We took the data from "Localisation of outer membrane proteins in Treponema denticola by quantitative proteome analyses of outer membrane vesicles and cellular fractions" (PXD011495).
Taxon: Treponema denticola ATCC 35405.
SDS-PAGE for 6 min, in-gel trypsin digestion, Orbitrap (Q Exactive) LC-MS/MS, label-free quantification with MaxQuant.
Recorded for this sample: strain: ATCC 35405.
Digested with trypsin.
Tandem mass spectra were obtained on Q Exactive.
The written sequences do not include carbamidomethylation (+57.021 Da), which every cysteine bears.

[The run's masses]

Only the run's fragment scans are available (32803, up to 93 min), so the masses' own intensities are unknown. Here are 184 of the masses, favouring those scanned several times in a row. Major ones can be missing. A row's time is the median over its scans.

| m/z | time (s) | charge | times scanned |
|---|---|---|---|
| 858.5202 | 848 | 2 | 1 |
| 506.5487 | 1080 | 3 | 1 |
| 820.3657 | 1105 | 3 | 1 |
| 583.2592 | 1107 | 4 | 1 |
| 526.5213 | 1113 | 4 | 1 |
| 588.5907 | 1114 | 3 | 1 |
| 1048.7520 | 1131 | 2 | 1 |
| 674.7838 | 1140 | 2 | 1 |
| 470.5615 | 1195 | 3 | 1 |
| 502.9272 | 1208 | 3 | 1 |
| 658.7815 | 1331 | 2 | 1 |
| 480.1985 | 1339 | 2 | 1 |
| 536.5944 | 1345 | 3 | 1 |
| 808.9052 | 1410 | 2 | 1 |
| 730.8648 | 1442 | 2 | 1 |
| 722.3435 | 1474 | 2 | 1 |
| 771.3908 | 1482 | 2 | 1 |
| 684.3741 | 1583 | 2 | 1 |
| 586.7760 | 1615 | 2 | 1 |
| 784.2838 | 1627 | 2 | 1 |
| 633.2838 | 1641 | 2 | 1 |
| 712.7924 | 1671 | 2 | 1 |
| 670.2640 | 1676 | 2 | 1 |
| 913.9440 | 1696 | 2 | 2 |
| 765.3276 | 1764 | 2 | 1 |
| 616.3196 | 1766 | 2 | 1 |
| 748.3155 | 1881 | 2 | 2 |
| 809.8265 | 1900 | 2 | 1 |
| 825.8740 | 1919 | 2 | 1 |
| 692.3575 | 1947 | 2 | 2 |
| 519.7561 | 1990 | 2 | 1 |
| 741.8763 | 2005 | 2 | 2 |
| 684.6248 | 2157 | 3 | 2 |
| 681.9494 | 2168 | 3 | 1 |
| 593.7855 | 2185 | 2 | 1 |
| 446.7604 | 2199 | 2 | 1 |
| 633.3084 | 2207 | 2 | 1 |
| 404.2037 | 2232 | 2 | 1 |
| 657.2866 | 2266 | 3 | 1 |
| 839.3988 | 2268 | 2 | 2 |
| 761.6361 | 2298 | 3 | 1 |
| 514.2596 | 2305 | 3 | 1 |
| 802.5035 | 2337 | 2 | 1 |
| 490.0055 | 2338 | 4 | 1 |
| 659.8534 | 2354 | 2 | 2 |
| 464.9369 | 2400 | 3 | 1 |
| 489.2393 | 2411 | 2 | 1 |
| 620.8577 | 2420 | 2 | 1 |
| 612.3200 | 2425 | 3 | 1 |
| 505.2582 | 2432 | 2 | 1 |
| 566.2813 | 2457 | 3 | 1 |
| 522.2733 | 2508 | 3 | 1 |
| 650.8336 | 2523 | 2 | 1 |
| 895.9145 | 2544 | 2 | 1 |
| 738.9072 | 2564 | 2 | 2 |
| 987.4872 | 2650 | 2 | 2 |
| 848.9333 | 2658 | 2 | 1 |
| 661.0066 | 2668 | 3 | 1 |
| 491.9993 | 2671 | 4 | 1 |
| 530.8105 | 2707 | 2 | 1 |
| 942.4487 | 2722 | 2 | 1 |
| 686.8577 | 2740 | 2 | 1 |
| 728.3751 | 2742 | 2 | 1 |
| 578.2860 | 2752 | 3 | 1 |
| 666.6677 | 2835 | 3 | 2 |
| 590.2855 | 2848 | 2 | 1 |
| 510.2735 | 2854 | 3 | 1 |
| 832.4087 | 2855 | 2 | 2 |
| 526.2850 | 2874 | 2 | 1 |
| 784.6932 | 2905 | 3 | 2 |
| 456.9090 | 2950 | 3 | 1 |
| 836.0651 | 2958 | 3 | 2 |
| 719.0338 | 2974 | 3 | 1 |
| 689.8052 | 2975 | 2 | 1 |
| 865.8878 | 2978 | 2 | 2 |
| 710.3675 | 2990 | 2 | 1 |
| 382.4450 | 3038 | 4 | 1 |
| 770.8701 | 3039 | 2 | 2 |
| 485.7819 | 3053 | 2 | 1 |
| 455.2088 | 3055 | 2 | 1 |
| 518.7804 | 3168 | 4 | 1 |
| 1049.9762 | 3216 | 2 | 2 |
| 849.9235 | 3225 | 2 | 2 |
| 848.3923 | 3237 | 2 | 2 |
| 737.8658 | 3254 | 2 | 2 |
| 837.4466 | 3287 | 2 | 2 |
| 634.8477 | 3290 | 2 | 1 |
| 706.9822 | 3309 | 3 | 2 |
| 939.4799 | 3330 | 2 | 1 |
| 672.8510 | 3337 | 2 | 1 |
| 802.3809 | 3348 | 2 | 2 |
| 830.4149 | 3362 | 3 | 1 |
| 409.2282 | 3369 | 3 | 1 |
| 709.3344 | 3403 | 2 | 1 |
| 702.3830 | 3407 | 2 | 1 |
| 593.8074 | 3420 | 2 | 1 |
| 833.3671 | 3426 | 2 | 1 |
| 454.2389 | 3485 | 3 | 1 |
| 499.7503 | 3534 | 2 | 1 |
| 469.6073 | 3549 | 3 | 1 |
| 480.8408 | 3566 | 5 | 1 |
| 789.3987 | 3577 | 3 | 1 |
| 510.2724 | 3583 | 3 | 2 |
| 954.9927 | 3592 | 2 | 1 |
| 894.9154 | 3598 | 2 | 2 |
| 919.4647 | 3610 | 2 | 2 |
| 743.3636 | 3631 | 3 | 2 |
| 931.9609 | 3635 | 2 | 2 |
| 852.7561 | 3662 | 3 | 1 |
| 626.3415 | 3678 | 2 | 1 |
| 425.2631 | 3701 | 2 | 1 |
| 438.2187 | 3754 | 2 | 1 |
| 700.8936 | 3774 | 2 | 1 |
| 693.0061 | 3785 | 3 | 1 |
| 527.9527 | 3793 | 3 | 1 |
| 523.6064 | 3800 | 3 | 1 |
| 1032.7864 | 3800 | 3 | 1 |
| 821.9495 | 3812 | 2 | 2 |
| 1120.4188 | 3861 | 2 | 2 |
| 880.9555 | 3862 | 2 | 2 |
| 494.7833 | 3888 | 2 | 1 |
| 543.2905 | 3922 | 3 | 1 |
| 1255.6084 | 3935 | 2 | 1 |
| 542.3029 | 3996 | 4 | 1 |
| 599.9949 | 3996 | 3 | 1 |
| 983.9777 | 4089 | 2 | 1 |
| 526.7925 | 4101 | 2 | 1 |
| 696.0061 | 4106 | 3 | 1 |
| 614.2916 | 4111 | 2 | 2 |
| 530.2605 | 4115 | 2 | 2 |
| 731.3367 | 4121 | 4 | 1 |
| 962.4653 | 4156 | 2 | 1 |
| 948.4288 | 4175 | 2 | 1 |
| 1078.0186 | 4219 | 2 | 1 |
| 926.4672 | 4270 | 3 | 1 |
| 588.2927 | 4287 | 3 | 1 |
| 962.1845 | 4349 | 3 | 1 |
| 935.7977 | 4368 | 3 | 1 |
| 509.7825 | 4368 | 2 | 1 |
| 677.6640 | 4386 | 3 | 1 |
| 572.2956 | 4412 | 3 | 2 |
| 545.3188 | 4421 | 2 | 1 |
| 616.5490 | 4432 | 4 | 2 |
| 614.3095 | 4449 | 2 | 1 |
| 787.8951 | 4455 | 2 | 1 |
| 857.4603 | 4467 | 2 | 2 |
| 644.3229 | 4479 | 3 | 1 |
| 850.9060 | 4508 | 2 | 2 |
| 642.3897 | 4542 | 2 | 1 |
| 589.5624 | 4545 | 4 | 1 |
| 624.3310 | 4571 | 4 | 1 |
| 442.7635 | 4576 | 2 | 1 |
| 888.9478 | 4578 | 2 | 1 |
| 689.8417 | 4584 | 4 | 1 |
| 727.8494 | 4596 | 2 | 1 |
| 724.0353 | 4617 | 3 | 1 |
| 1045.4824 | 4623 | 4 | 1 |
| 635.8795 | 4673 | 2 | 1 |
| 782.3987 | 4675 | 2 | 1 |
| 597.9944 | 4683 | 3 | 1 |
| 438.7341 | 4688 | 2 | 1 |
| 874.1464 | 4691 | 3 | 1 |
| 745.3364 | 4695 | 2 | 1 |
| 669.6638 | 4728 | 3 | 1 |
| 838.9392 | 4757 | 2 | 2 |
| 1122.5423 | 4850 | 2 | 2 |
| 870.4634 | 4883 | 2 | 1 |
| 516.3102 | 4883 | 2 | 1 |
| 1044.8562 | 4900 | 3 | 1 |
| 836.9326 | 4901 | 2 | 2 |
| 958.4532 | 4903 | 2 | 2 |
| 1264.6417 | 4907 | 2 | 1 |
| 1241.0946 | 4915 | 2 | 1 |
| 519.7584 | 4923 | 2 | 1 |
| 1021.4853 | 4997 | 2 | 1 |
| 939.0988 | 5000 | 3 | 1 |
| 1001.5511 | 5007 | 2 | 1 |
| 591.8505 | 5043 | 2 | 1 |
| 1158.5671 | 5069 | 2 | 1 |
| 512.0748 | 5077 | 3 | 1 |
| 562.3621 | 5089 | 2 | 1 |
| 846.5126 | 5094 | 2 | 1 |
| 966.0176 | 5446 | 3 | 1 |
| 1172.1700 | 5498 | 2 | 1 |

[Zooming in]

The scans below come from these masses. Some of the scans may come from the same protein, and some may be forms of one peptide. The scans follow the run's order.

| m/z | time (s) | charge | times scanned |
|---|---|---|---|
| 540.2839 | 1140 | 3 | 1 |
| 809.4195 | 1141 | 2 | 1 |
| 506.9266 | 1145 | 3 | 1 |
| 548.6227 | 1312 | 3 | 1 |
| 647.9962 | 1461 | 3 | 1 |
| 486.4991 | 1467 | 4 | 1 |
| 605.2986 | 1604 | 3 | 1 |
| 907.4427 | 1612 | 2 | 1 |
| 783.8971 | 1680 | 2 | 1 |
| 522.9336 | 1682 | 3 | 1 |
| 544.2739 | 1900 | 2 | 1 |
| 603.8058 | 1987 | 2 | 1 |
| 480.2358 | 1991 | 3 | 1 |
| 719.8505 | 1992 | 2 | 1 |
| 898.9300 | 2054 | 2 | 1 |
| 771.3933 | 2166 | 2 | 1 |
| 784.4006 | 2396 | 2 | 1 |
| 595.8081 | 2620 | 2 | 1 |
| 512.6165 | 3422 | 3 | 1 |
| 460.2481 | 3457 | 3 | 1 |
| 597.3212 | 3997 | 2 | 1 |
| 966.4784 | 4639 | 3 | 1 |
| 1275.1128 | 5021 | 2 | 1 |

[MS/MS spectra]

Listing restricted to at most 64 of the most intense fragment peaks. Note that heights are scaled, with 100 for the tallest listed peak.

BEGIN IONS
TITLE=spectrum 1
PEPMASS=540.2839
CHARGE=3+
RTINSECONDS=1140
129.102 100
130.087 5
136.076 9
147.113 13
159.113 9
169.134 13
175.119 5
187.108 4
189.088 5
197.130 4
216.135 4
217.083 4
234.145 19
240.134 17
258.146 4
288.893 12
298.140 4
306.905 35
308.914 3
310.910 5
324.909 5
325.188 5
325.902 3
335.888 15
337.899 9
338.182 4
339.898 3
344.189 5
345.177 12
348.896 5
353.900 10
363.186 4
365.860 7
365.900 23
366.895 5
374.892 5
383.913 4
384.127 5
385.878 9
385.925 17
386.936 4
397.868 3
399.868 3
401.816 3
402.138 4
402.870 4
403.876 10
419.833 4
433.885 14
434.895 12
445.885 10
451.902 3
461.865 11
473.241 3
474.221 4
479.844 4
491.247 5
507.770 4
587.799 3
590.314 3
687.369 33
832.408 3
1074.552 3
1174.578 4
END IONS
Interpretation: VSEKTEEKPVQESK selected as M+1 - 0.99
From: Chemotaxis protein CheA (cheA, F7IW68)
Assignments:
y1+: 147.113
y2+: 234.145
y3+: 363.186
y4+: 491.247
y5+: 590.314
y6+: 687.369
y6++: 344.189
y10++: 587.799
b2+: 187.108
y1-H2O+: 129.102
y1-NH3+: 130.087
y2-H2O+: 216.135
y3-H2O+: 345.177
y4-H2O+: 473.241
y4-NH3+: 474.221
b3-H2O+: 298.140
a2+: 159.113
int(PVQ): 325.188

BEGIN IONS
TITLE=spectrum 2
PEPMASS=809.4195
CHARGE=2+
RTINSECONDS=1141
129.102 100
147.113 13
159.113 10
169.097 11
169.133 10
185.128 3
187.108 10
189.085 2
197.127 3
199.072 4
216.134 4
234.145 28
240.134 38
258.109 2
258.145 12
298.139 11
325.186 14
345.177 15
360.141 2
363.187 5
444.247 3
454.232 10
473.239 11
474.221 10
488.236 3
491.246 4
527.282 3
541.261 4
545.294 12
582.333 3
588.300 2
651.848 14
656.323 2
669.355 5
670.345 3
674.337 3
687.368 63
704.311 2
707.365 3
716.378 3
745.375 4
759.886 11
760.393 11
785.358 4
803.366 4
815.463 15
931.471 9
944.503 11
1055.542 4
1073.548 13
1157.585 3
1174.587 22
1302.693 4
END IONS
Interpretation: VSEKTEEKPVQESK - 0.99
From: Chemotaxis protein CheA (cheA, F7IW68)
Assignments:
y1+: 147.113
y2+: 234.145
y3+: 363.187
y4+: 491.246
y6+: 687.368
y7+: 815.463
y8+: 944.503
y9+: 1073.548
y10+: 1174.587
y11+: 1302.693
y11++: 651.848
y12++: 716.378
y13++: 759.886
b2+: 187.108
b4+: 444.247
b5+: 545.294
b6+: 674.337
b8+: 931.471
y1-H2O+: 129.102
y2-H2O+: 216.134
y3-H2O+: 345.177
y4-H2O+: 473.239
y4-NH3+: 474.221
y6-H2O+: 669.355
y6-NH3+: 670.345
y9-H2O+: 1055.542
y12-H2O++: 707.365
b2-H2O+: 169.097
b3-H2O+: 298.139
b5-H2O+: 527.282
b6-H2O+: 656.323
a2+: 159.113
int(PV-CO): 169.133
int(PV): 197.127
int(EK-H2O): 240.134
int(QE): 258.109
int(EK): 258.145
int(PVQ): 325.186
int(TEE): 360.141
int(PVQE): 454.232
int(EKTE): 488.236
int(PVQES): 541.261
y13++ iso1: 760.393

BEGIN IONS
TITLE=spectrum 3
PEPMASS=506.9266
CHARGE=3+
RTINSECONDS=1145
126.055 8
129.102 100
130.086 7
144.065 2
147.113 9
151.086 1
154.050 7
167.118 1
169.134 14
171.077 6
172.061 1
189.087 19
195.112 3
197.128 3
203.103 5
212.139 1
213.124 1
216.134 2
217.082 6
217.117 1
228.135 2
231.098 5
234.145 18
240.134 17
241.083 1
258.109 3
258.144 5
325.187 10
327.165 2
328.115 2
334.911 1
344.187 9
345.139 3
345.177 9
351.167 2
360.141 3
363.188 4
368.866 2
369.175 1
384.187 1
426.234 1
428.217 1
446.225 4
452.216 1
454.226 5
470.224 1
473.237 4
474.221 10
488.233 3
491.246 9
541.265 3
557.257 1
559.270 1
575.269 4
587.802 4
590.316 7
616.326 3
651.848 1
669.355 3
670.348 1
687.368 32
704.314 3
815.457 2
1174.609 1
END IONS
Compared with scan 2, this peptide measures about 99.07 Da lighter. Shared peaks include scan 2's y1+, y2+, y3+, y4+, y6+, y7+ and y11++. Moved by the same mass: scan 2's b4+ to 345.177 (b3+ here), b5+ to 446.225 (b4+ here), b6+ to 575.269 (b5+ here).
Interpretation: SEKTEEKPVQESK - 0.99
From: Chemotaxis protein CheA (cheA, F7IW68)
Assignments:
y1+: 147.113
y2+: 234.145
y3+: 363.188
y4+: 491.246
y5+: 590.316
y6+: 687.368
y6++: 344.187
y7+: 815.457
y10++: 587.802
y11++: 651.848
b2+: 217.082
b3+: 345.177
b4+: 446.225
b5+: 575.269
b6+: 704.314
y1-H2O+: 129.102
y1-NH3+: 130.086
y2-H2O+: 216.134
y2-NH3+: 217.117
y4-H2O+: 473.237
y4-NH3+: 474.221
y6-H2O+: 669.355
b3-H2O+: 327.165
b4-H2O+: 428.217
b5-H2O+: 557.257
a2+: 189.087
int(PV-CO): 169.134
int(PV): 197.128
int(TE-CO): 203.103
int(VQ): 228.135
int(TE): 231.098
int(EK-H2O): 240.134
int(QE): 258.109
int(EK): 258.144
int(PVQ): 325.187
int(QES): 345.139
int(TEE): 360.141
int(EKTE): 488.233
int(PVQES): 541.265

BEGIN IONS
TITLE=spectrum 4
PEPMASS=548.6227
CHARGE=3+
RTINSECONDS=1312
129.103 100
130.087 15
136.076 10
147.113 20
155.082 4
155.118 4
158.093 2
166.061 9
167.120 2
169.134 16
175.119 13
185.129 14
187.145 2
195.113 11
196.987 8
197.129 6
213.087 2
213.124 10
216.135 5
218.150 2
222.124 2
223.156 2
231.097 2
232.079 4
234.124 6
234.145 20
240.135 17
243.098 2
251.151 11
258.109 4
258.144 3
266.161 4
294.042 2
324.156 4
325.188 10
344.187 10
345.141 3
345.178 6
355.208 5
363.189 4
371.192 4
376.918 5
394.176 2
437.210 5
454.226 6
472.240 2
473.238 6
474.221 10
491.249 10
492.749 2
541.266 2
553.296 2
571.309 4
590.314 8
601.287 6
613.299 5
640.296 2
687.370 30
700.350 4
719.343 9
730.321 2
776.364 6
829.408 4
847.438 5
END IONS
Relative to scan 2, this peptide measures about 26.02 Da heavier. The peaks in common include that scan's y1+, y2+, y3+, y4+ and y6+. Moved by the same mass: that scan's b2+ to 213.124, b5+ to 571.309, b6+ to 700.350.
Interpretation: [Delta:H(2)C(2)]-VSEKTEEKPVQESK - 0.90
From: Chemotaxis protein CheA (cheA, F7IW68)
Assignments:
y1+: 147.113
y2+: 234.145
y3+: 363.189
y4+: 491.249
y5+: 590.314
y6+: 687.370
y6++: 344.187
b2+: 213.124
b5+: 571.309
b6+: 700.350
b7+: 829.408
y1-H2O+: 129.103
y1-NH3+: 130.087
y2-H2O+: 216.135
y3-H2O+: 345.178
y4-H2O+: 473.238
y4-NH3+: 474.221
b2-H2O+: 195.113
b3-H2O+: 324.156
b5-H2O+: 553.296
a2+: 185.129
int(PVQ): 325.188
int(QES): 345.141
int(PVQES): 541.266

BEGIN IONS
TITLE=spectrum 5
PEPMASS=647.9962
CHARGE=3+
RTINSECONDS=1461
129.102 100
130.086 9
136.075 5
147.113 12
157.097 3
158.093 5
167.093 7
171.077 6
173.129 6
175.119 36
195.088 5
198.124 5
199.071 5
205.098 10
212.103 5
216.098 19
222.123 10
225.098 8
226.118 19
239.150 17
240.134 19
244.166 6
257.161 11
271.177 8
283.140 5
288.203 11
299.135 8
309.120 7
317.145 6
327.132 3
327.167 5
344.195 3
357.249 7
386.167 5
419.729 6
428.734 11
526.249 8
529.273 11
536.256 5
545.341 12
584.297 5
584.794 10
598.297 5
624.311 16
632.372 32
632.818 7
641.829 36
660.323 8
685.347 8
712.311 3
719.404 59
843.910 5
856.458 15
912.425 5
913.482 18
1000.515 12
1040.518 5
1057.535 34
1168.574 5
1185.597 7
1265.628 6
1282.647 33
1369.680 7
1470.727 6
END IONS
Interpretation: KQSQTSPQGSGHSSGSILR - 0.99
From: Chemotaxis protein CheA (cheA, F7IW68)
Assignments:
y1+: 175.119
y2+: 288.203
y5+: 545.341
y6+: 632.372
y7+: 719.404
y8+: 856.458
y8++: 428.734
y9+: 913.482
y10+: 1000.515
y11+: 1057.535
y11++: 529.273
y12+: 1185.597
y13+: 1282.647
y13++: 641.829
y14+: 1369.680
y14++: 685.347
y15+: 1470.727
b2+: 257.161
b3+: 344.195
y1-NH3+: 158.093
y2-NH3+: 271.177
y8-H2O++: 419.729
y11-NH3+: 1040.518
y12-NH3+: 1168.574
y12-H2O++: 584.297
y12-NH3++: 584.794
y13-NH3+: 1265.628
y13-H2O++: 632.818
b2-H2O+: 239.150
b2-NH3+: 240.134
b3-NH3+: 327.167
int(GH-CO): 167.093
int(GH): 195.088
int(PQ-CO): 198.124
int(QS): 216.098
int(HS): 225.098
int(PQ): 226.118
int(PQG): 283.140
int(SQT-H2O): 299.135
int(SQT): 317.145

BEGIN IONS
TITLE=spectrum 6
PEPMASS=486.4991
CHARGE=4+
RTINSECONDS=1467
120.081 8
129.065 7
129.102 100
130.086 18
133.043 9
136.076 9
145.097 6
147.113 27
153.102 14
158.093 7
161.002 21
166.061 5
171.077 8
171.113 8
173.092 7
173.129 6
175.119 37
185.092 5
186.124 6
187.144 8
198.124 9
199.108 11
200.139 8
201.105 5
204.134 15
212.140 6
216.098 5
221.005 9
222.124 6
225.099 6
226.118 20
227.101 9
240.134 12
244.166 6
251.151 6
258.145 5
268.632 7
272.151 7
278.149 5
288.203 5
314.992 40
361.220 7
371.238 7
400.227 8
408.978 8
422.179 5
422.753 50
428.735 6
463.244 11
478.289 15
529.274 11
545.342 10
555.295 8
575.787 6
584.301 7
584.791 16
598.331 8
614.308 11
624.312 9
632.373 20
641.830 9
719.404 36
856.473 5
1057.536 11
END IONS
Interpretation: KQSQTSPQGSGHSSGSILR selected as M+1 - 0.90
From: Chemotaxis protein CheA (cheA, F7IW68)
Assignments:
y1+: 175.119
y2+: 288.203
y5+: 545.342
y6+: 632.373
y7+: 719.404
y8+: 856.473
y8++: 428.735
y11+: 1057.536
y11++: 529.274
y13++: 641.830
y1-NH3+: 158.093
y12-H2O++: 584.301
y12-NH3++: 584.791
b2-NH3+: 240.134
b2-H2O++: 120.081
b5-H2O+: 555.295
b5-H2O++: 278.149
int(GSI): 258.145

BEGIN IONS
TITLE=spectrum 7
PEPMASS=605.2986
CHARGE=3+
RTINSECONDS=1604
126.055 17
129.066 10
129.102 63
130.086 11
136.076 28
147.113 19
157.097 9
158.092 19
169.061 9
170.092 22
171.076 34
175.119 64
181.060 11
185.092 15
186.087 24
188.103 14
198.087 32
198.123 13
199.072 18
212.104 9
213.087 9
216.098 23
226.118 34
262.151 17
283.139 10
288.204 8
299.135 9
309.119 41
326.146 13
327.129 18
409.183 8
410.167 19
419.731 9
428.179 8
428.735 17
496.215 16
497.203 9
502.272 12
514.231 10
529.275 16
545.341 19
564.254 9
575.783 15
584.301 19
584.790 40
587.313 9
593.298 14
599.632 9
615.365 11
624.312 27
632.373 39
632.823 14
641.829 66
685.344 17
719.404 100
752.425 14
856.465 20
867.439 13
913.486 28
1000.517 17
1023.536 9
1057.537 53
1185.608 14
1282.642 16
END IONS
Against scan 5, the neutral mass is about 128.09 Da lighter. The peaks in common include that scan's y9+, y10+, y11+, y11++, y12+, y13+, y13++ and y14++. Moved by the same mass: scan 5's b3+ to 216.098 (b2+ here).
Interpretation: QSQTSPQGSGHSSGSILR - 0.99
From: Chemotaxis protein CheA (cheA, F7IW68)
Assignments:
y1+: 175.119
y2+: 288.204
y5+: 545.341
y6+: 632.373
y7+: 719.404
y8+: 856.465
y8++: 428.735
y9+: 913.486
y10+: 1000.517
y11+: 1057.537
y11++: 529.275
y12+: 1185.608
y12++: 593.298
y13+: 1282.642
y13++: 641.829
y14++: 685.344
b2+: 216.098
y1-NH3+: 158.092
y8-H2O++: 419.731
y12-H2O++: 584.301
y12-NH3++: 584.790
y13-H2O++: 632.823
b2-H2O+: 198.087
b2-NH3+: 199.072
b3-H2O+: 326.146
b3-NH3+: 327.129
b4-NH3+: 428.179
b5-H2O+: 514.231
a2+: 188.103
int(SP-CO): 157.097
int(SP): 185.092
int(QG): 186.087
int(PQ-CO): 198.123
int(PQ): 226.118
int(PQG): 283.139
int(PQGSGH): 564.254

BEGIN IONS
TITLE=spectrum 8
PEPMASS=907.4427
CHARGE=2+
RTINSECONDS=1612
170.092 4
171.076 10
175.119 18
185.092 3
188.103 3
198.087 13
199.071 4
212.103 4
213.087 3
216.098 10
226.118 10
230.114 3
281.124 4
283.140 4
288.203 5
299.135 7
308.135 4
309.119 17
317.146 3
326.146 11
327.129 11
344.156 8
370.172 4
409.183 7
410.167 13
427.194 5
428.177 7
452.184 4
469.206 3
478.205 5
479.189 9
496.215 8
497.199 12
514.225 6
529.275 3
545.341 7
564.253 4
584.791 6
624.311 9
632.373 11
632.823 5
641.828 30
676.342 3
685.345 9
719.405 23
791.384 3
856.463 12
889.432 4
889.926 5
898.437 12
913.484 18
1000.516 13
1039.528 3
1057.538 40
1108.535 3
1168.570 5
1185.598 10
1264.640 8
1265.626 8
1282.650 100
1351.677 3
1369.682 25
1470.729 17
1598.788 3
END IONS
The same neutral mass as scan 7, at another charge and at about the same time. Recurring here: scan 7's y9+, y10+, y11+, y11++, y12+, y13+, y13++ and y14++.
Interpretation: QSQTSPQGSGHSSGSILR - 0.99
From: Chemotaxis protein CheA (cheA, F7IW68)
Assignments:
y1+: 175.119
y2+: 288.203
y5+: 545.341
y6+: 632.373
y7+: 719.405
y8+: 856.463
y9+: 913.484
y10+: 1000.516
y11+: 1057.538
y11++: 529.275
y12+: 1185.598
y13+: 1282.650
y13++: 641.828
y14+: 1369.682
y14++: 685.345
y15+: 1470.729
y16+: 1598.788
b2+: 216.098
b3+: 344.156
y11-H2O+: 1039.528
y12-NH3+: 1168.570
y12-NH3++: 584.791
y13-H2O+: 1264.640
y13-NH3+: 1265.626
y13-H2O++: 632.823
y14-H2O+: 1351.677
y14-H2O++: 676.342
y16-NH3++: 791.384
b2-H2O+: 198.087
b2-NH3+: 199.071
b3-H2O+: 326.146
b3-NH3+: 327.129
b4-H2O+: 427.194
b4-NH3+: 428.177
b5-H2O+: 514.225
a2+: 188.103
p-H2O++: 898.437
int(SP): 185.092
int(QT-H2O): 212.103
int(PQ): 226.118
int(QT): 230.114
int(PQG): 283.140
int(SQT-H2O): 299.135
int(SQT): 317.146
int(SPQG): 370.172
int(PQGSGH): 564.253

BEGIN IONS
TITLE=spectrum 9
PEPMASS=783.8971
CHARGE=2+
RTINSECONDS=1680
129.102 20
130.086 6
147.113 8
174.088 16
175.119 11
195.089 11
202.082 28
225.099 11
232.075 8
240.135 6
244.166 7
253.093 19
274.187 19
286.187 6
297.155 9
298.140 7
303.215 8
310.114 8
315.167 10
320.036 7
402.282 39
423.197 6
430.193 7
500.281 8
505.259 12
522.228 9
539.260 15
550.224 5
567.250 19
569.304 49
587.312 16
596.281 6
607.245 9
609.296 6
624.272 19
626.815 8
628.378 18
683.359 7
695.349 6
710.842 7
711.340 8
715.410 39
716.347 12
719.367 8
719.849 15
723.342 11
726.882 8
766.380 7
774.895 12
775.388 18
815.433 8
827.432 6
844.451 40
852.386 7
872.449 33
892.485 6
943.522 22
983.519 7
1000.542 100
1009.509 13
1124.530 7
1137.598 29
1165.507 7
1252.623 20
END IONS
Interpretation: NSLDHGVESPEVRK - 0.99
From: Chemotaxis protein CheA (cheA, F7IW68)
Assignments:
y1+: 147.113
y2+: 303.215
y3+: 402.282
y5+: 628.378
y6+: 715.410
y7+: 844.451
y8+: 943.522
y9+: 1000.542
y10+: 1137.598
y10++: 569.304
y11+: 1252.623
y11++: 626.815
y12++: 683.359
y13++: 726.882
b2+: 202.082
b3+: 315.167
b4+: 430.193
b5+: 567.250
b6+: 624.272
b7+: 723.342
b8+: 852.386
b11+: 1165.507
b13++: 710.842
y1-H2O+: 129.102
y1-NH3+: 130.086
y2-NH3+: 286.187
y7-NH3+: 827.432
y9-NH3+: 983.519
b3-H2O+: 297.155
b3-NH3+: 298.140
b5-NH3+: 550.224
b6-NH3+: 607.245
a2+: 174.088
a5+: 539.260
a6+: 596.281
a7+: 695.349
p-H2O++: 774.895
p-NH3++: 775.388
int(HG): 195.089
int(DH-CO): 225.099
int(DH): 253.093
int(DHG): 310.114
int(LDHG): 423.197
b13++ iso1: 711.340

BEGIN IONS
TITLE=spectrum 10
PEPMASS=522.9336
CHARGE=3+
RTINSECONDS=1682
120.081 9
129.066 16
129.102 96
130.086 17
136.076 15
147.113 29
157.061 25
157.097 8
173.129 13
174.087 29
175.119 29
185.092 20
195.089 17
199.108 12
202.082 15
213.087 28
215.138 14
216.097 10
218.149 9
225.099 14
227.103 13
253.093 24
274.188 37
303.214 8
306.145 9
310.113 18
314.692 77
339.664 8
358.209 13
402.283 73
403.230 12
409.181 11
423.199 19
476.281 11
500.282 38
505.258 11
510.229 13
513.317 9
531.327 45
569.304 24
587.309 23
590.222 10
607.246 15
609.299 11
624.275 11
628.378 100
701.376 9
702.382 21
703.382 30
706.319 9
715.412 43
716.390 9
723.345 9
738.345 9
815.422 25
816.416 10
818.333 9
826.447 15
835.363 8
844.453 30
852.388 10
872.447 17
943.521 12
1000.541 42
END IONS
The same neutral mass as scan 9, in a different charge state and at about the same time. The peaks in common include scan 9's y2+, y3+, y5+, y6+, y7+, y8+, y9+ and y10++.
Interpretation: NSLDHGVESPEVRK - 0.99
From: Chemotaxis protein CheA (cheA, F7IW68)
Assignments:
y1+: 147.113
y2+: 303.214
y3+: 402.283
y4+: 531.327
y5+: 628.378
y5++: 314.692
y6+: 715.412
y6++: 358.209
y7+: 844.453
y8+: 943.521
y9+: 1000.541
y10++: 569.304
b2+: 202.082
b6+: 624.275
b7+: 723.345
b8+: 852.388
y1-H2O+: 129.102
y1-NH3+: 130.086
y4-H2O+: 513.317
y7-H2O+: 826.447
b6-NH3+: 607.246
b7-NH3+: 706.319
b8-NH3+: 835.363
b10-NH3++: 510.229
a2+: 174.087
int(GV): 157.097
int(SP): 185.092
int(HG): 195.089
int(PE-CO): 199.108
int(DH-CO): 225.099
int(PE): 227.103
int(DH): 253.093
int(DHG): 310.113
int(DHGV): 409.181
int(LDHG): 423.199

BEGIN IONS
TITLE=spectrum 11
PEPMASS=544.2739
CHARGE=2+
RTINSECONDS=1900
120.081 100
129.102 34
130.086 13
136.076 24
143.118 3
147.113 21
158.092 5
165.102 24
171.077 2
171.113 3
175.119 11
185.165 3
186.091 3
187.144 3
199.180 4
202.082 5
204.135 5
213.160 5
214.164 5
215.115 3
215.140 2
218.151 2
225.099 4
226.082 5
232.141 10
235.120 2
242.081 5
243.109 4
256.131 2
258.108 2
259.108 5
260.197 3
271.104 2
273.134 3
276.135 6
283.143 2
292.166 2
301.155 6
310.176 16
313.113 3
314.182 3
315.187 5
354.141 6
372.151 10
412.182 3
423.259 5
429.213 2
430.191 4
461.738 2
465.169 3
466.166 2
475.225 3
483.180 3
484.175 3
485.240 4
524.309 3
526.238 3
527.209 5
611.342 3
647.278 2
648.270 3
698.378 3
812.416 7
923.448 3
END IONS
Interpretation: FQNSSTIYK - 0.99
From: Chemotaxis protein CheA (cheA, F7IW68)
Assignments:
y1+: 147.113
y2+: 310.176
y3+: 423.259
y4+: 524.309
y5+: 611.342
y6+: 698.378
y7+: 812.416
b2+: 276.135
y1-H2O+: 129.102
y1-NH3+: 130.086
y2-H2O+: 292.166
y8-NH3+: 923.448
y8-H2O++: 461.738
b2-NH3+: 259.108
b6-H2O+: 647.278
b6-NH3+: 648.270
int(TI-CO): 187.144
int(NS): 202.082
int(QN-CO): 215.115
int(TI): 215.140
int(QN): 243.109
Imm-F: 120.081
Imm-Y: 136.076

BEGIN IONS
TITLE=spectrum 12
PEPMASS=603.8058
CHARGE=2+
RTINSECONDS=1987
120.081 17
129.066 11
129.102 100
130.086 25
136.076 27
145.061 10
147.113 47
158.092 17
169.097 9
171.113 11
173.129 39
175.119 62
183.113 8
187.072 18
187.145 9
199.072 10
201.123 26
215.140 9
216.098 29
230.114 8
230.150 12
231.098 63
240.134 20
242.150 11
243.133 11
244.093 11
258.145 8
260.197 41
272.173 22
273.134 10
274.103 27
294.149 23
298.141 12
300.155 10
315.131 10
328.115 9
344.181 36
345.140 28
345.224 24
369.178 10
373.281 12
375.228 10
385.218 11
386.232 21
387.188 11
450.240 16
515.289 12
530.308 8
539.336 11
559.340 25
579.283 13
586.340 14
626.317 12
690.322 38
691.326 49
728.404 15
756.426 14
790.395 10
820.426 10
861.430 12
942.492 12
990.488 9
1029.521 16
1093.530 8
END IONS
Interpretation: ISGELQEGVM[Oxidation]K - 0.99
From: Chemotaxis protein CheA (cheA, F7IW68)
Assignments:
y1+: 147.113
y2+: 294.149
y4+: 450.240
y5+: 579.283
y7+: 820.426
y10+: 1093.530
b2+: 201.123
b3+: 258.145
b4+: 387.188
y1-H2O+: 129.102
y1-NH3+: 130.086
y6-NH3+: 690.322
y7-CH4SO+: 756.426
y9-CH4SO+: 942.492
y10-CH4SO+: 1029.521
b2-H2O+: 183.113
b3-H2O+: 240.134
b4-H2O+: 369.178
a2+: 173.129
a3+: 230.150
int(SGE): 274.103
int(GEL): 300.155
int(QEG): 315.131

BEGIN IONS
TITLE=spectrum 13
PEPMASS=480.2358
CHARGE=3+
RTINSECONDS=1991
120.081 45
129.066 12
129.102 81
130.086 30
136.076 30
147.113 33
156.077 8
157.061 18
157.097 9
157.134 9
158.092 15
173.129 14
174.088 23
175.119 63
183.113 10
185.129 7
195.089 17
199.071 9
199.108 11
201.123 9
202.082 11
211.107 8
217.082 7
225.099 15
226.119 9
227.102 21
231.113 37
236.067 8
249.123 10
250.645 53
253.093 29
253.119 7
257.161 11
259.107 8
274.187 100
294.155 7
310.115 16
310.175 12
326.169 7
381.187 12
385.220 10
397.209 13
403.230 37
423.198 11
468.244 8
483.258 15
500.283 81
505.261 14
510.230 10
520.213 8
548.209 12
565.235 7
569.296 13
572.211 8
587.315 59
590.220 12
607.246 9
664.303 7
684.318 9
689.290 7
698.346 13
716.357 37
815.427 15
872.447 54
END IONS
Compared with scan 10, this peptide measures about 128.09 Da lighter. Shared peaks include that scan's b2+. Moved by the same mass, divided by the ion's charge: that scan's y2+ to 175.119 (y1+ here), y3+ to 274.187 (y2+ here), y4+ to 403.230 (y3+ here), y5+ to 500.283 (y4+ here), y5++ to 250.645 (y4++ here).
Interpretation: NSLDHGVESPEVR - 0.99
From: Chemotaxis protein CheA (cheA, F7IW68)
Assignments:
y1+: 175.119
y2+: 274.187
y3+: 403.230
y4+: 500.283
y4++: 250.645
y5+: 587.315
y6+: 716.357
y7+: 815.427
y8+: 872.447
y9++: 505.261
b2+: 202.082
y1-NH3+: 158.092
y2-NH3+: 257.161
y3-H2O+: 385.220
y4-NH3+: 483.258
y6-H2O+: 698.346
b6-NH3+: 607.246
b10-NH3++: 510.230
a2+: 174.088
int(GV-CO): 129.102
int(GV): 157.097
int(SL-CO): 173.129
int(SL-H2O): 183.113
int(HG): 195.089
int(ES-H2O): 199.071
int(PE-CO): 199.108
int(SL): 201.123
int(ES): 217.082
int(DH-CO): 225.099
int(PE): 227.102
int(DH): 253.093
int(HGV): 294.155
int(DHG): 310.115
int(PEV): 326.169
int(LDHG): 423.198

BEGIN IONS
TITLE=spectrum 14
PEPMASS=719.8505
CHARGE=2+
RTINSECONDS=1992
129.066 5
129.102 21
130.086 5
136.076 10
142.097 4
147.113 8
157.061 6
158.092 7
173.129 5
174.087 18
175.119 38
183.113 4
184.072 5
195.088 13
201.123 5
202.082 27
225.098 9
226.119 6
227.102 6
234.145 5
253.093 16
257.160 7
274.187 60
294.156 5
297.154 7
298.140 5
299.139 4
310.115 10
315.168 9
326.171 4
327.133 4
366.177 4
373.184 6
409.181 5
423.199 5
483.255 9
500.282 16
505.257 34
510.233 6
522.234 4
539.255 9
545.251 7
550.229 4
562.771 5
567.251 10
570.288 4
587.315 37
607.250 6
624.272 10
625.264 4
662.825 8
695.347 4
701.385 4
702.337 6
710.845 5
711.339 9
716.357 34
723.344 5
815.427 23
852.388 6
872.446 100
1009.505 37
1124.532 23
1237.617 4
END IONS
Same neutral mass as scan 13, at another charge and at about the same time. The peaks in common include scan 13's y1+, y2+, y4+, y5+, y6+, y7+, y8+ and y9++.
Interpretation: NSLDHGVESPEVR - 0.99
From: Chemotaxis protein CheA (cheA, F7IW68)
Assignments:
y1+: 175.119
y2+: 274.187
y4+: 500.282
y5+: 587.315
y6+: 716.357
y7+: 815.427
y8+: 872.446
y9+: 1009.505
y9++: 505.257
y10+: 1124.532
y10++: 562.771
y11+: 1237.617
y12++: 662.825
b2+: 202.082
b3+: 315.168
b5+: 567.251
b6+: 624.272
b7+: 723.344
b8+: 852.388
y1-NH3+: 158.092
y2-NH3+: 257.160
y4-NH3+: 483.255
y5-NH3+: 570.288
b2-H2O+: 184.072
b3-H2O+: 297.154
b3-NH3+: 298.140
b5-NH3+: 550.229
b6-NH3+: 607.250
a2+: 174.087
a5+: 539.255
a7+: 695.347
p-H2O++: 710.845
p-NH3++: 711.339
int(SL-CO): 173.129
int(SL-H2O): 183.113
int(HG): 195.088
int(SL): 201.123
int(DH-CO): 225.098
int(PE): 227.102
int(DH): 253.093
int(HGV): 294.156
int(DHG): 310.115
int(PEV): 326.171
int(LDH): 366.177
int(DHGV): 409.181
int(LDHG): 423.199

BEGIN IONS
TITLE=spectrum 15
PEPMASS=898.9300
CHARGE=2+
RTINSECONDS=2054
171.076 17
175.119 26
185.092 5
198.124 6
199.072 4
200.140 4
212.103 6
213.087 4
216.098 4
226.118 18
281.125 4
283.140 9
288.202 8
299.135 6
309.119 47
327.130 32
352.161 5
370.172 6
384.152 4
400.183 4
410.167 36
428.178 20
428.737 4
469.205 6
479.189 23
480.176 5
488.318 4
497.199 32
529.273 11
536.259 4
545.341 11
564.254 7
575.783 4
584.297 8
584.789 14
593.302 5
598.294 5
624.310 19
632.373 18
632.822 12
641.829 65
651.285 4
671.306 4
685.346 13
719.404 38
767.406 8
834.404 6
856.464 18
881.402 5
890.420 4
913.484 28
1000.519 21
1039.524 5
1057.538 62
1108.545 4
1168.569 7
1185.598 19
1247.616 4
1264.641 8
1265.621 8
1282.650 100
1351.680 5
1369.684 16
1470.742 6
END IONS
Against scan 8, this peptide measures about 17.03 Da lighter. Shared peaks include scan 8's y11+, y11++, y12+, y13+, y13++, y14+, y14++ and y15+. Shifted by that mass: that scan's b2+ to 199.072, b3+ to 327.130.
Interpretation: [Gln->pyro-Glu]-QSQTSPQGSGHSSGSILR - 0.99
From: Chemotaxis protein CheA (cheA, F7IW68)
Assignments:
y1+: 175.119
y2+: 288.202
y4+: 488.318
y5+: 545.341
y6+: 632.373
y7+: 719.404
y8+: 856.464
y9+: 913.484
y10+: 1000.519
y11+: 1057.538
y11++: 529.273
y12+: 1185.598
y12++: 593.302
y13+: 1282.650
y13++: 641.829
y14+: 1369.684
y14++: 685.346
y15+: 1470.742
b2+: 199.072
b3+: 327.130
b4+: 428.178
y11-H2O+: 1039.524
y12-NH3+: 1168.569
y12-H2O++: 584.297
y12-NH3++: 584.789
y13-H2O+: 1264.641
y13-NH3+: 1265.621
y13-H2O++: 632.822
y14-H2O+: 1351.680
y17-H2O++: 834.404
b3-H2O+: 309.119
b4-H2O+: 410.167
b5-H2O+: 497.199
a2+: 171.076
a3+: 299.135
a4+: 400.183
p-NH3++: 890.420
int(SP): 185.092
int(PQ-CO): 198.124
int(SQ): 216.098
int(PQ): 226.118
int(PQG): 283.140
int(SPQG): 370.172
int(PQGSGH): 564.254

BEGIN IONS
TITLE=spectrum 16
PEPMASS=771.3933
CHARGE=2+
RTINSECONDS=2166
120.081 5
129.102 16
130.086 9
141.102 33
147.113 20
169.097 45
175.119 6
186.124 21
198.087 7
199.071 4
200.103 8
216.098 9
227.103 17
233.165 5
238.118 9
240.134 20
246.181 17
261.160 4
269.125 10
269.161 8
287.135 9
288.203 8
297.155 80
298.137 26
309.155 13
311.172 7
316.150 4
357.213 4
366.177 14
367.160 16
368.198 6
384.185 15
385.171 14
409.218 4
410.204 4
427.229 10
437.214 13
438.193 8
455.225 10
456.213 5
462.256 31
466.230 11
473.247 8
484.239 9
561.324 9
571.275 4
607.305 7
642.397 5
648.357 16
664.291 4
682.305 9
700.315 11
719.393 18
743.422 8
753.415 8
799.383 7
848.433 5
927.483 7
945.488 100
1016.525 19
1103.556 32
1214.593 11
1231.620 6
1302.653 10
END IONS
Interpretation: AAPAQSAPEASVSEVK - 0.98
From: Chemotaxis protein CheA (cheA, F7IW68)
Assignments:
y1+: 147.113
y2+: 246.181
y4+: 462.256
y5+: 561.324
y6+: 648.357
y7+: 719.393
y8+: 848.433
y9+: 945.488
y9++: 473.247
y10+: 1016.525
y11+: 1103.556
y12+: 1231.620
y13+: 1302.653
b3+: 240.134
b4+: 311.172
y1-H2O+: 129.102
y1-NH3+: 130.086
y3-H2O+: 357.213
y9-H2O+: 927.483
y12-NH3+: 1214.593
y12-H2O++: 607.305
int(AQS-H2O): 269.125
int(AQS): 287.135
int(PAQ): 297.155
int(APE): 298.137
int(VSE): 316.150
int(PAQS): 384.185
int(SAPE): 385.171
int(PAQSA): 455.225
int(PEASV): 484.239
int(PEASVS): 571.275

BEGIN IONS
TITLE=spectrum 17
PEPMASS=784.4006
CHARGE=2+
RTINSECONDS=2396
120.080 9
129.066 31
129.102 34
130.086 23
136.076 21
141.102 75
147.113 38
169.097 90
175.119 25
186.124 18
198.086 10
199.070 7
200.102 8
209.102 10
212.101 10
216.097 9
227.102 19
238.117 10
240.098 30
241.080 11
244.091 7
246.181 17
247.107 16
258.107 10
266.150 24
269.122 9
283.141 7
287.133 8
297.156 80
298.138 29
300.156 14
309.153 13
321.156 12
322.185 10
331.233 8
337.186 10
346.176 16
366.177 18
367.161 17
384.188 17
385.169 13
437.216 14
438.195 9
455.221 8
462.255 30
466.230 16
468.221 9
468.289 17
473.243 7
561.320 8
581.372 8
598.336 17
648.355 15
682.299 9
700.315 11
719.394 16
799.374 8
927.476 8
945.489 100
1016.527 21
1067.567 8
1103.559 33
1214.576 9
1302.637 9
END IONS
Against scan 16, this peptide measures about 26.01 Da heavier. Recurring here: scan 16's y4+, y5+, y6+, y7+, y9+, y9++, y10+ and y11+. Shifted by that mass: that scan's b3+ to 266.150, b4+ to 337.186.
Interpretation: [Delta:H(2)C(2)]-AAPAQSAPEASVSEVK - 0.90
From: Chemotaxis protein CheA (cheA, F7IW68)
Assignments:
y1+: 147.113
y2+: 246.181
y4+: 462.255
y5+: 561.320
y6+: 648.355
y7+: 719.394
y9+: 945.489
y9++: 473.243
y10+: 1016.527
y11+: 1103.559
b2+: 169.097
b3+: 266.150
b4+: 337.186
y1-H2O+: 129.102
y1-NH3+: 130.086
y9-H2O+: 927.476
a2+: 141.102
int(QS-H2O): 198.086
int(AQ): 200.102
int(QS): 216.097
int(PE): 227.102
int(AQS-H2O): 269.122
int(AQS): 287.133
int(PAQ): 297.156
int(APE): 298.138
int(PAQS): 384.188
int(SAPE): 385.169
int(PAQSA): 455.221

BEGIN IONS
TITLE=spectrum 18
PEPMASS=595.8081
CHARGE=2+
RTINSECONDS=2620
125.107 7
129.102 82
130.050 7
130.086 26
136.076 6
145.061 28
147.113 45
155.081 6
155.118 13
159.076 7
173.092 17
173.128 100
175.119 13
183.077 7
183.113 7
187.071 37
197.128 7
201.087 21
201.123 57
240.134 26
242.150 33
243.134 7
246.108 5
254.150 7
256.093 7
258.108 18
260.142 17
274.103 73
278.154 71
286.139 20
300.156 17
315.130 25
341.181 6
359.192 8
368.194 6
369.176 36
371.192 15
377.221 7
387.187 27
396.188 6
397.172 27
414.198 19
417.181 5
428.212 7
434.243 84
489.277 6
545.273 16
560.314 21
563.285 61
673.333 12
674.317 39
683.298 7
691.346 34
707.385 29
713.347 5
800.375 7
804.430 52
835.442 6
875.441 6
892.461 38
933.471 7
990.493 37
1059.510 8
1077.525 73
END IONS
Relative to scan 12, this peptide measures about 16.00 Da lighter. Recurring here: that scan's b2+, b4+ and y1+. Moved by the same mass: that scan's y2+ to 278.154, y4+ to 434.243, y5+ to 563.285, y7+ to 804.430, y10+ to 1077.525.
Interpretation: ISGELQEGVMK - 0.99
From: Chemotaxis protein CheA (cheA, F7IW68)
Assignments:
y1+: 147.113
y2+: 278.154
y3+: 377.221
y4+: 434.243
y5+: 563.285
y6+: 691.346
y7+: 804.430
y8+: 933.471
y9+: 990.493
y10+: 1077.525
b2+: 201.123
b4+: 387.187
y1-H2O+: 129.102
y1-NH3+: 130.086
y2-H2O+: 260.142
y5-H2O+: 545.273
y6-H2O+: 673.333
y6-NH3+: 674.317
y10-H2O+: 1059.510
b2-H2O+: 183.113
b3-H2O+: 240.134
b4-H2O+: 369.176
a2+: 173.128
a4+: 359.192
int(SG): 145.061
int(GE-CO): 159.076
int(GE): 187.071
int(LQ): 242.150
int(EL): 243.134
int(SGE-H2O): 256.093
int(QE): 258.108
int(SGE): 274.103
int(EGV): 286.139
int(QEG): 315.130
int(ELQ): 371.192
int(QEGV): 414.198
int(EGVM): 417.181
int(GELQ): 428.212
Probable co-eluting peptide: EAVGQFASQVR (2+), giving y1+ 175.119, b2+ 201.087, b3+ 300.156, y4+ 489.277, y5+ 560.314, y6+ 707.385, y7+ 835.442, y8+ 892.461

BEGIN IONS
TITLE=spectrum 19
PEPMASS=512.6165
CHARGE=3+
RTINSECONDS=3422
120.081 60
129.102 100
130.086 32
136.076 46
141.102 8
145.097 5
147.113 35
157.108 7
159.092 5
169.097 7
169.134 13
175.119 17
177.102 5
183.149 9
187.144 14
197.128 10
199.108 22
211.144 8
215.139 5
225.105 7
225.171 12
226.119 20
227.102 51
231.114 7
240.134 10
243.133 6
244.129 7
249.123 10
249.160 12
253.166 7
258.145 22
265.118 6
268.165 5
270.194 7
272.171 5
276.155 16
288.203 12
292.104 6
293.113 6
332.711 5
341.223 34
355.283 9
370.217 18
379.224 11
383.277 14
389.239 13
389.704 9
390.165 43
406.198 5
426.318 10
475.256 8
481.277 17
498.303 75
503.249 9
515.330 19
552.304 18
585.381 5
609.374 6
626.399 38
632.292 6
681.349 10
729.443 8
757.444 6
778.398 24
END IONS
Interpretation: RLLDKMPEYLEK selected as M+1 - 0.99
From: Chemotaxis protein CheA (cheA, F7IW68)
Assignments:
y1+: 147.113
y2+: 276.155
y3+: 389.239
y4+: 552.304
y5+: 681.349
y6+: 778.398
y6++: 389.704
b2+: 270.194
b3+: 383.277
b4+: 498.303
b5+: 626.399
b6+: 757.444
b6++: 379.224
y1-H2O+: 129.102
y1-NH3+: 130.086
y2-H2O+: 258.145
b2-NH3+: 253.166
b4-NH3+: 481.277
b5-NH3+: 609.374
b6-H2O++: 370.217
a3+: 355.283
a6+: 729.443
int(PE-CO): 199.108
int(LE-CO): 215.139
int(PE): 227.102
int(LE): 243.133
int(DK): 244.129
int(EY-CO): 265.118
int(EY): 293.113
int(PEY): 390.165
int(EYL): 406.198
int(PEYL): 503.249
int(PEYLE): 632.292
Imm-Y: 136.076

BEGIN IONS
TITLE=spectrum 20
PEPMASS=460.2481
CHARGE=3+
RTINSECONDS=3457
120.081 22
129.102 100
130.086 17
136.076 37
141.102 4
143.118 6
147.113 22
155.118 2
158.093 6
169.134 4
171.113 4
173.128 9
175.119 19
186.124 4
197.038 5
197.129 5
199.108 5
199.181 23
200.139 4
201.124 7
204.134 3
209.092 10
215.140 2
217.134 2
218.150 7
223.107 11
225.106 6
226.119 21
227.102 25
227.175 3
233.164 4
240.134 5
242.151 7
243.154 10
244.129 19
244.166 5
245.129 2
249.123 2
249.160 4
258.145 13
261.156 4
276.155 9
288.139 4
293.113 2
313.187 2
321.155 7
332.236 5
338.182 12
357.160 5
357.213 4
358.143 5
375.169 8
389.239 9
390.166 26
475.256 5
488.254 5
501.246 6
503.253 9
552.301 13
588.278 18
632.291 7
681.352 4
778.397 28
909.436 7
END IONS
Interpretation: LLDKMPEYLEK - 0.99
From: Chemotaxis protein CheA (cheA, F7IW68)
Assignments:
y1+: 147.113
y2+: 276.155
y3+: 389.239
y4+: 552.301
y6+: 778.397
y7+: 909.436
b2+: 227.175
y1-H2O+: 129.102
y1-NH3+: 130.086
y2-H2O+: 258.145
a2+: 199.181
int(LDK): 357.213
int(MPE): 358.143
int(DKM): 375.169
int(PEY): 390.166
int(LDKM): 488.254
int(PEYL): 503.253
int(PEYLE): 632.291
Imm-Y: 136.076

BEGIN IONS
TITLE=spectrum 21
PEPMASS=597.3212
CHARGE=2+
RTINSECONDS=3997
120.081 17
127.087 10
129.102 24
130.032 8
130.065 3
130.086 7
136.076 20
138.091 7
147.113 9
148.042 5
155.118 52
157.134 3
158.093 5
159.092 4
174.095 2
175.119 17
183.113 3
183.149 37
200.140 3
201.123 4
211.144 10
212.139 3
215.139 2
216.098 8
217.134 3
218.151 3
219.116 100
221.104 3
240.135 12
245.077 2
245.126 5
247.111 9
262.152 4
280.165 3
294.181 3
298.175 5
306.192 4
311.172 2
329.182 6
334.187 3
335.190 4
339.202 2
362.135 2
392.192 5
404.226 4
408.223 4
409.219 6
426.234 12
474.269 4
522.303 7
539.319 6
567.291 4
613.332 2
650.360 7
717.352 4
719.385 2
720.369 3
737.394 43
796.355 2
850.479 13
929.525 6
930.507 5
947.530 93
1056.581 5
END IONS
Interpretation: M[Oxidation]VPISQIFSR - 0.99
From: Chemotaxis protein CheA (cheA, F7IW68)
Assignments:
y1+: 175.119
y2+: 262.152
y3+: 409.219
y4+: 522.303
y5+: 650.360
y6+: 737.394
y7+: 850.479
y8+: 947.530
y8++: 474.269
b2+: 247.111
y1-NH3+: 158.093
y2-NH3+: 245.126
y3-NH3+: 392.192
y6-H2O+: 719.385
y6-NH3+: 720.369
y8-H2O+: 929.525
y8-NH3+: 930.507
b2-CH4SO+: 183.113
b3-CH4SO+: 280.165
a2+: 219.116
int(PI-CO): 183.149
int(IS): 201.123
int(PI): 211.144
int(SQ): 216.098
int(PIS): 298.175
int(ISQ-H2O): 311.172
int(ISQ): 329.182
int(PISQ): 426.234
int(PISQI): 539.319
Imm-F: 120.081

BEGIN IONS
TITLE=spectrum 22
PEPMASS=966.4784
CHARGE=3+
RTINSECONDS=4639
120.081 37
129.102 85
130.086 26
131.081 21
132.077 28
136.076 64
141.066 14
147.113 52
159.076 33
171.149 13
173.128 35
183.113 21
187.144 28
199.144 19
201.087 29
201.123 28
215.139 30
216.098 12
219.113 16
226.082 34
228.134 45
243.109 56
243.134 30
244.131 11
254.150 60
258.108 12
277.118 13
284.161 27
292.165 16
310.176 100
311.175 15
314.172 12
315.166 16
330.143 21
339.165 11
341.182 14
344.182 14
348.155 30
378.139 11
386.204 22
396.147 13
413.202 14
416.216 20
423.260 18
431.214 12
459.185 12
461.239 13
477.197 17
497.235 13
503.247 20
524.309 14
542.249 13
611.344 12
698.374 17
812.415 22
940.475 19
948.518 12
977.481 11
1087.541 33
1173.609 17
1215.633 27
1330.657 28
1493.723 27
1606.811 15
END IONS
Relative to scan 11, this peptide measures about 1809.88 Da heavier. The peaks in common include that scan's y1+, y2+, y3+, y4+, y5+, y6+ and y7+.
Interpretation: ASLNQSTIEFAELYDKFQNSSTIYK - 0.99
From: Chemotaxis protein CheA (cheA, F7IW68)
Assignments:
y1+: 147.113
y2+: 310.176
y3+: 423.260
y4+: 524.309
y5+: 611.344
y6+: 698.374
y7+: 812.415
y8+: 940.475
y9+: 1087.541
y10+: 1215.633
y11+: 1330.657
y12+: 1493.723
y13+: 1606.811
y16++: 977.481
b2+: 159.076
b4+: 386.204
y1-H2O+: 129.102
y1-NH3+: 130.086
y2-H2O+: 292.165
b2-H2O+: 141.066
b3-H2O+: 254.150
b5-NH3+: 497.235
a2+: 131.081
int(SL-CO): 173.128
int(SL-H2O): 183.113
int(TI-CO): 187.144
int(AE): 201.087
int(SL): 201.123
int(TI): 215.139
int(QS): 216.098
int(FA): 219.113
int(LN): 228.134
int(NQ): 243.109
int(IE): 243.134
int(DK): 244.131
int(EF): 277.118
int(AEL): 314.172
int(SLN): 315.166
int(NQS): 330.143
int(TIE): 344.182
int(EFA): 348.155
int(STIE): 431.214
int(IEFA): 461.239
int(EFAE): 477.197
Imm-F: 120.081
Imm-Y: 136.076

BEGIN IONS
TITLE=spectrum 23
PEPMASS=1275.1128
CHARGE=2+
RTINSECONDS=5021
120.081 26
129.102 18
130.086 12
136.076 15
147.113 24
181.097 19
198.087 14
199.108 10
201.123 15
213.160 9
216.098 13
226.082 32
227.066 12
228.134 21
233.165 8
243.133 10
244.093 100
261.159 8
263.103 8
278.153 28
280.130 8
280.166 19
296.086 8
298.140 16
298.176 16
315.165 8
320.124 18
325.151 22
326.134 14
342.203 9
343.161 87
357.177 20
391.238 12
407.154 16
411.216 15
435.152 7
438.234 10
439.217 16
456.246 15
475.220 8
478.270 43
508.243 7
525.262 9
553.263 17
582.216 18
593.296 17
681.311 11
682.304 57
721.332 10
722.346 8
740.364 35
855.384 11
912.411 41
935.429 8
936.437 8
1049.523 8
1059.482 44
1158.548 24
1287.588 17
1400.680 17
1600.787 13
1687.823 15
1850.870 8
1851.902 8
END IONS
Interpretation: QDVLNEYSSLLEVFGDFDSLMK - 0.99
From: Chemotaxis protein CheA (cheA, F7IW68)
Assignments:
y1+: 147.113
y2+: 278.153
y3+: 391.238
y4+: 478.270
y5+: 593.296
y6+: 740.364
y7+: 855.384
y8+: 912.411
y9+: 1059.482
y10+: 1158.548
y11+: 1287.588
y12+: 1400.680
y14+: 1600.787
y15+: 1687.823
y16+: 1850.870
b2+: 244.093
b3+: 343.161
b4+: 456.246
y1-H2O+: 129.102
y1-NH3+: 130.086
b2-H2O+: 226.082
b2-NH3+: 227.066
b3-H2O+: 325.151
b3-NH3+: 326.134
b4-H2O+: 438.234
b4-NH3+: 439.217
b5-NH3+: 553.263
b6-NH3+: 682.304
a2+: 216.098
a3+: 315.165
int(SL): 201.123
int(VL): 213.160
int(LN): 228.134
int(LE): 243.133
int(DF): 263.103
int(FGD): 320.124
int(LEV): 342.203
int(LNE): 357.177
int(NEY): 407.154
int(GDFD): 435.152
Imm-F: 120.081
Imm-Y: 136.076

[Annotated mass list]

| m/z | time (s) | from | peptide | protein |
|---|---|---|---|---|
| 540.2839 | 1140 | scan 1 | VSEKTEEKPVQESK selected as M+1 | cheA |
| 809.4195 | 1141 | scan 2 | VSEKTEEKPVQESK | cheA |
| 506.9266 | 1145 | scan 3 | SEKTEEKPVQESK | cheA |
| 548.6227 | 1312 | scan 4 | [Delta:H(2)C(2)]-VSEKTEEKPVQESK | cheA |
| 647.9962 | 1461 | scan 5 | KQSQTSPQGSGHSSGSILR | cheA |
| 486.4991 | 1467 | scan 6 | KQSQTSPQGSGHSSGSILR selected as M+1 | cheA |
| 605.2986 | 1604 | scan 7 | QSQTSPQGSGHSSGSILR | cheA |
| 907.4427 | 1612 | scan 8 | QSQTSPQGSGHSSGSILR | cheA |
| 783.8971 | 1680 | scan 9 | NSLDHGVESPEVRK | cheA |
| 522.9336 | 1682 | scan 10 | NSLDHGVESPEVRK | cheA |
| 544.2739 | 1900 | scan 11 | FQNSSTIYK | cheA |
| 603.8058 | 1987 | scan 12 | ISGELQEGVM[Oxidation]K | cheA |
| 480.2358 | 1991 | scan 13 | NSLDHGVESPEVR | cheA |
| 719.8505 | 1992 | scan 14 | NSLDHGVESPEVR | cheA |
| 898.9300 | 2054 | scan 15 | [Gln->pyro-Glu]-QSQTSPQGSGHSSGSILR | cheA |
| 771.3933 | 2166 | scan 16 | AAPAQSAPEASVSEVK | cheA |
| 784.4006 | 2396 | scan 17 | [Delta:H(2)C(2)]-AAPAQSAPEASVSEVK | cheA |
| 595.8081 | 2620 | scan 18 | ISGELQEGVMK | cheA |
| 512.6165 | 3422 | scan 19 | RLLDKMPEYLEK selected as M+1 | cheA |
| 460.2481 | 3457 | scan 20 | LLDKMPEYLEK | cheA |
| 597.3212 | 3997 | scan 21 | M[Oxidation]VPISQIFSR | cheA |
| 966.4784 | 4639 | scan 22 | ASLNQSTIEFAELYDKFQNSSTIYK | cheA |
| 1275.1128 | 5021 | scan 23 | QDVLNEYSSLLEVFGDFDSLMK | cheA |

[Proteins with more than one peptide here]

- Scans 1, 2, 3, 4, 5, 6, 7, 8, 9, 10, 11, 12, 13, 14, 15, 16, 17, 18, 19, 20, 21, 22 and 23: 14 peptides of Chemotaxis protein CheA (cheA, F7IW68). These scans cover residues 287-316, 325-343, 364-388, 393-404, 416-437, 453-463, 466-475 and 520-533 of its 801 residues.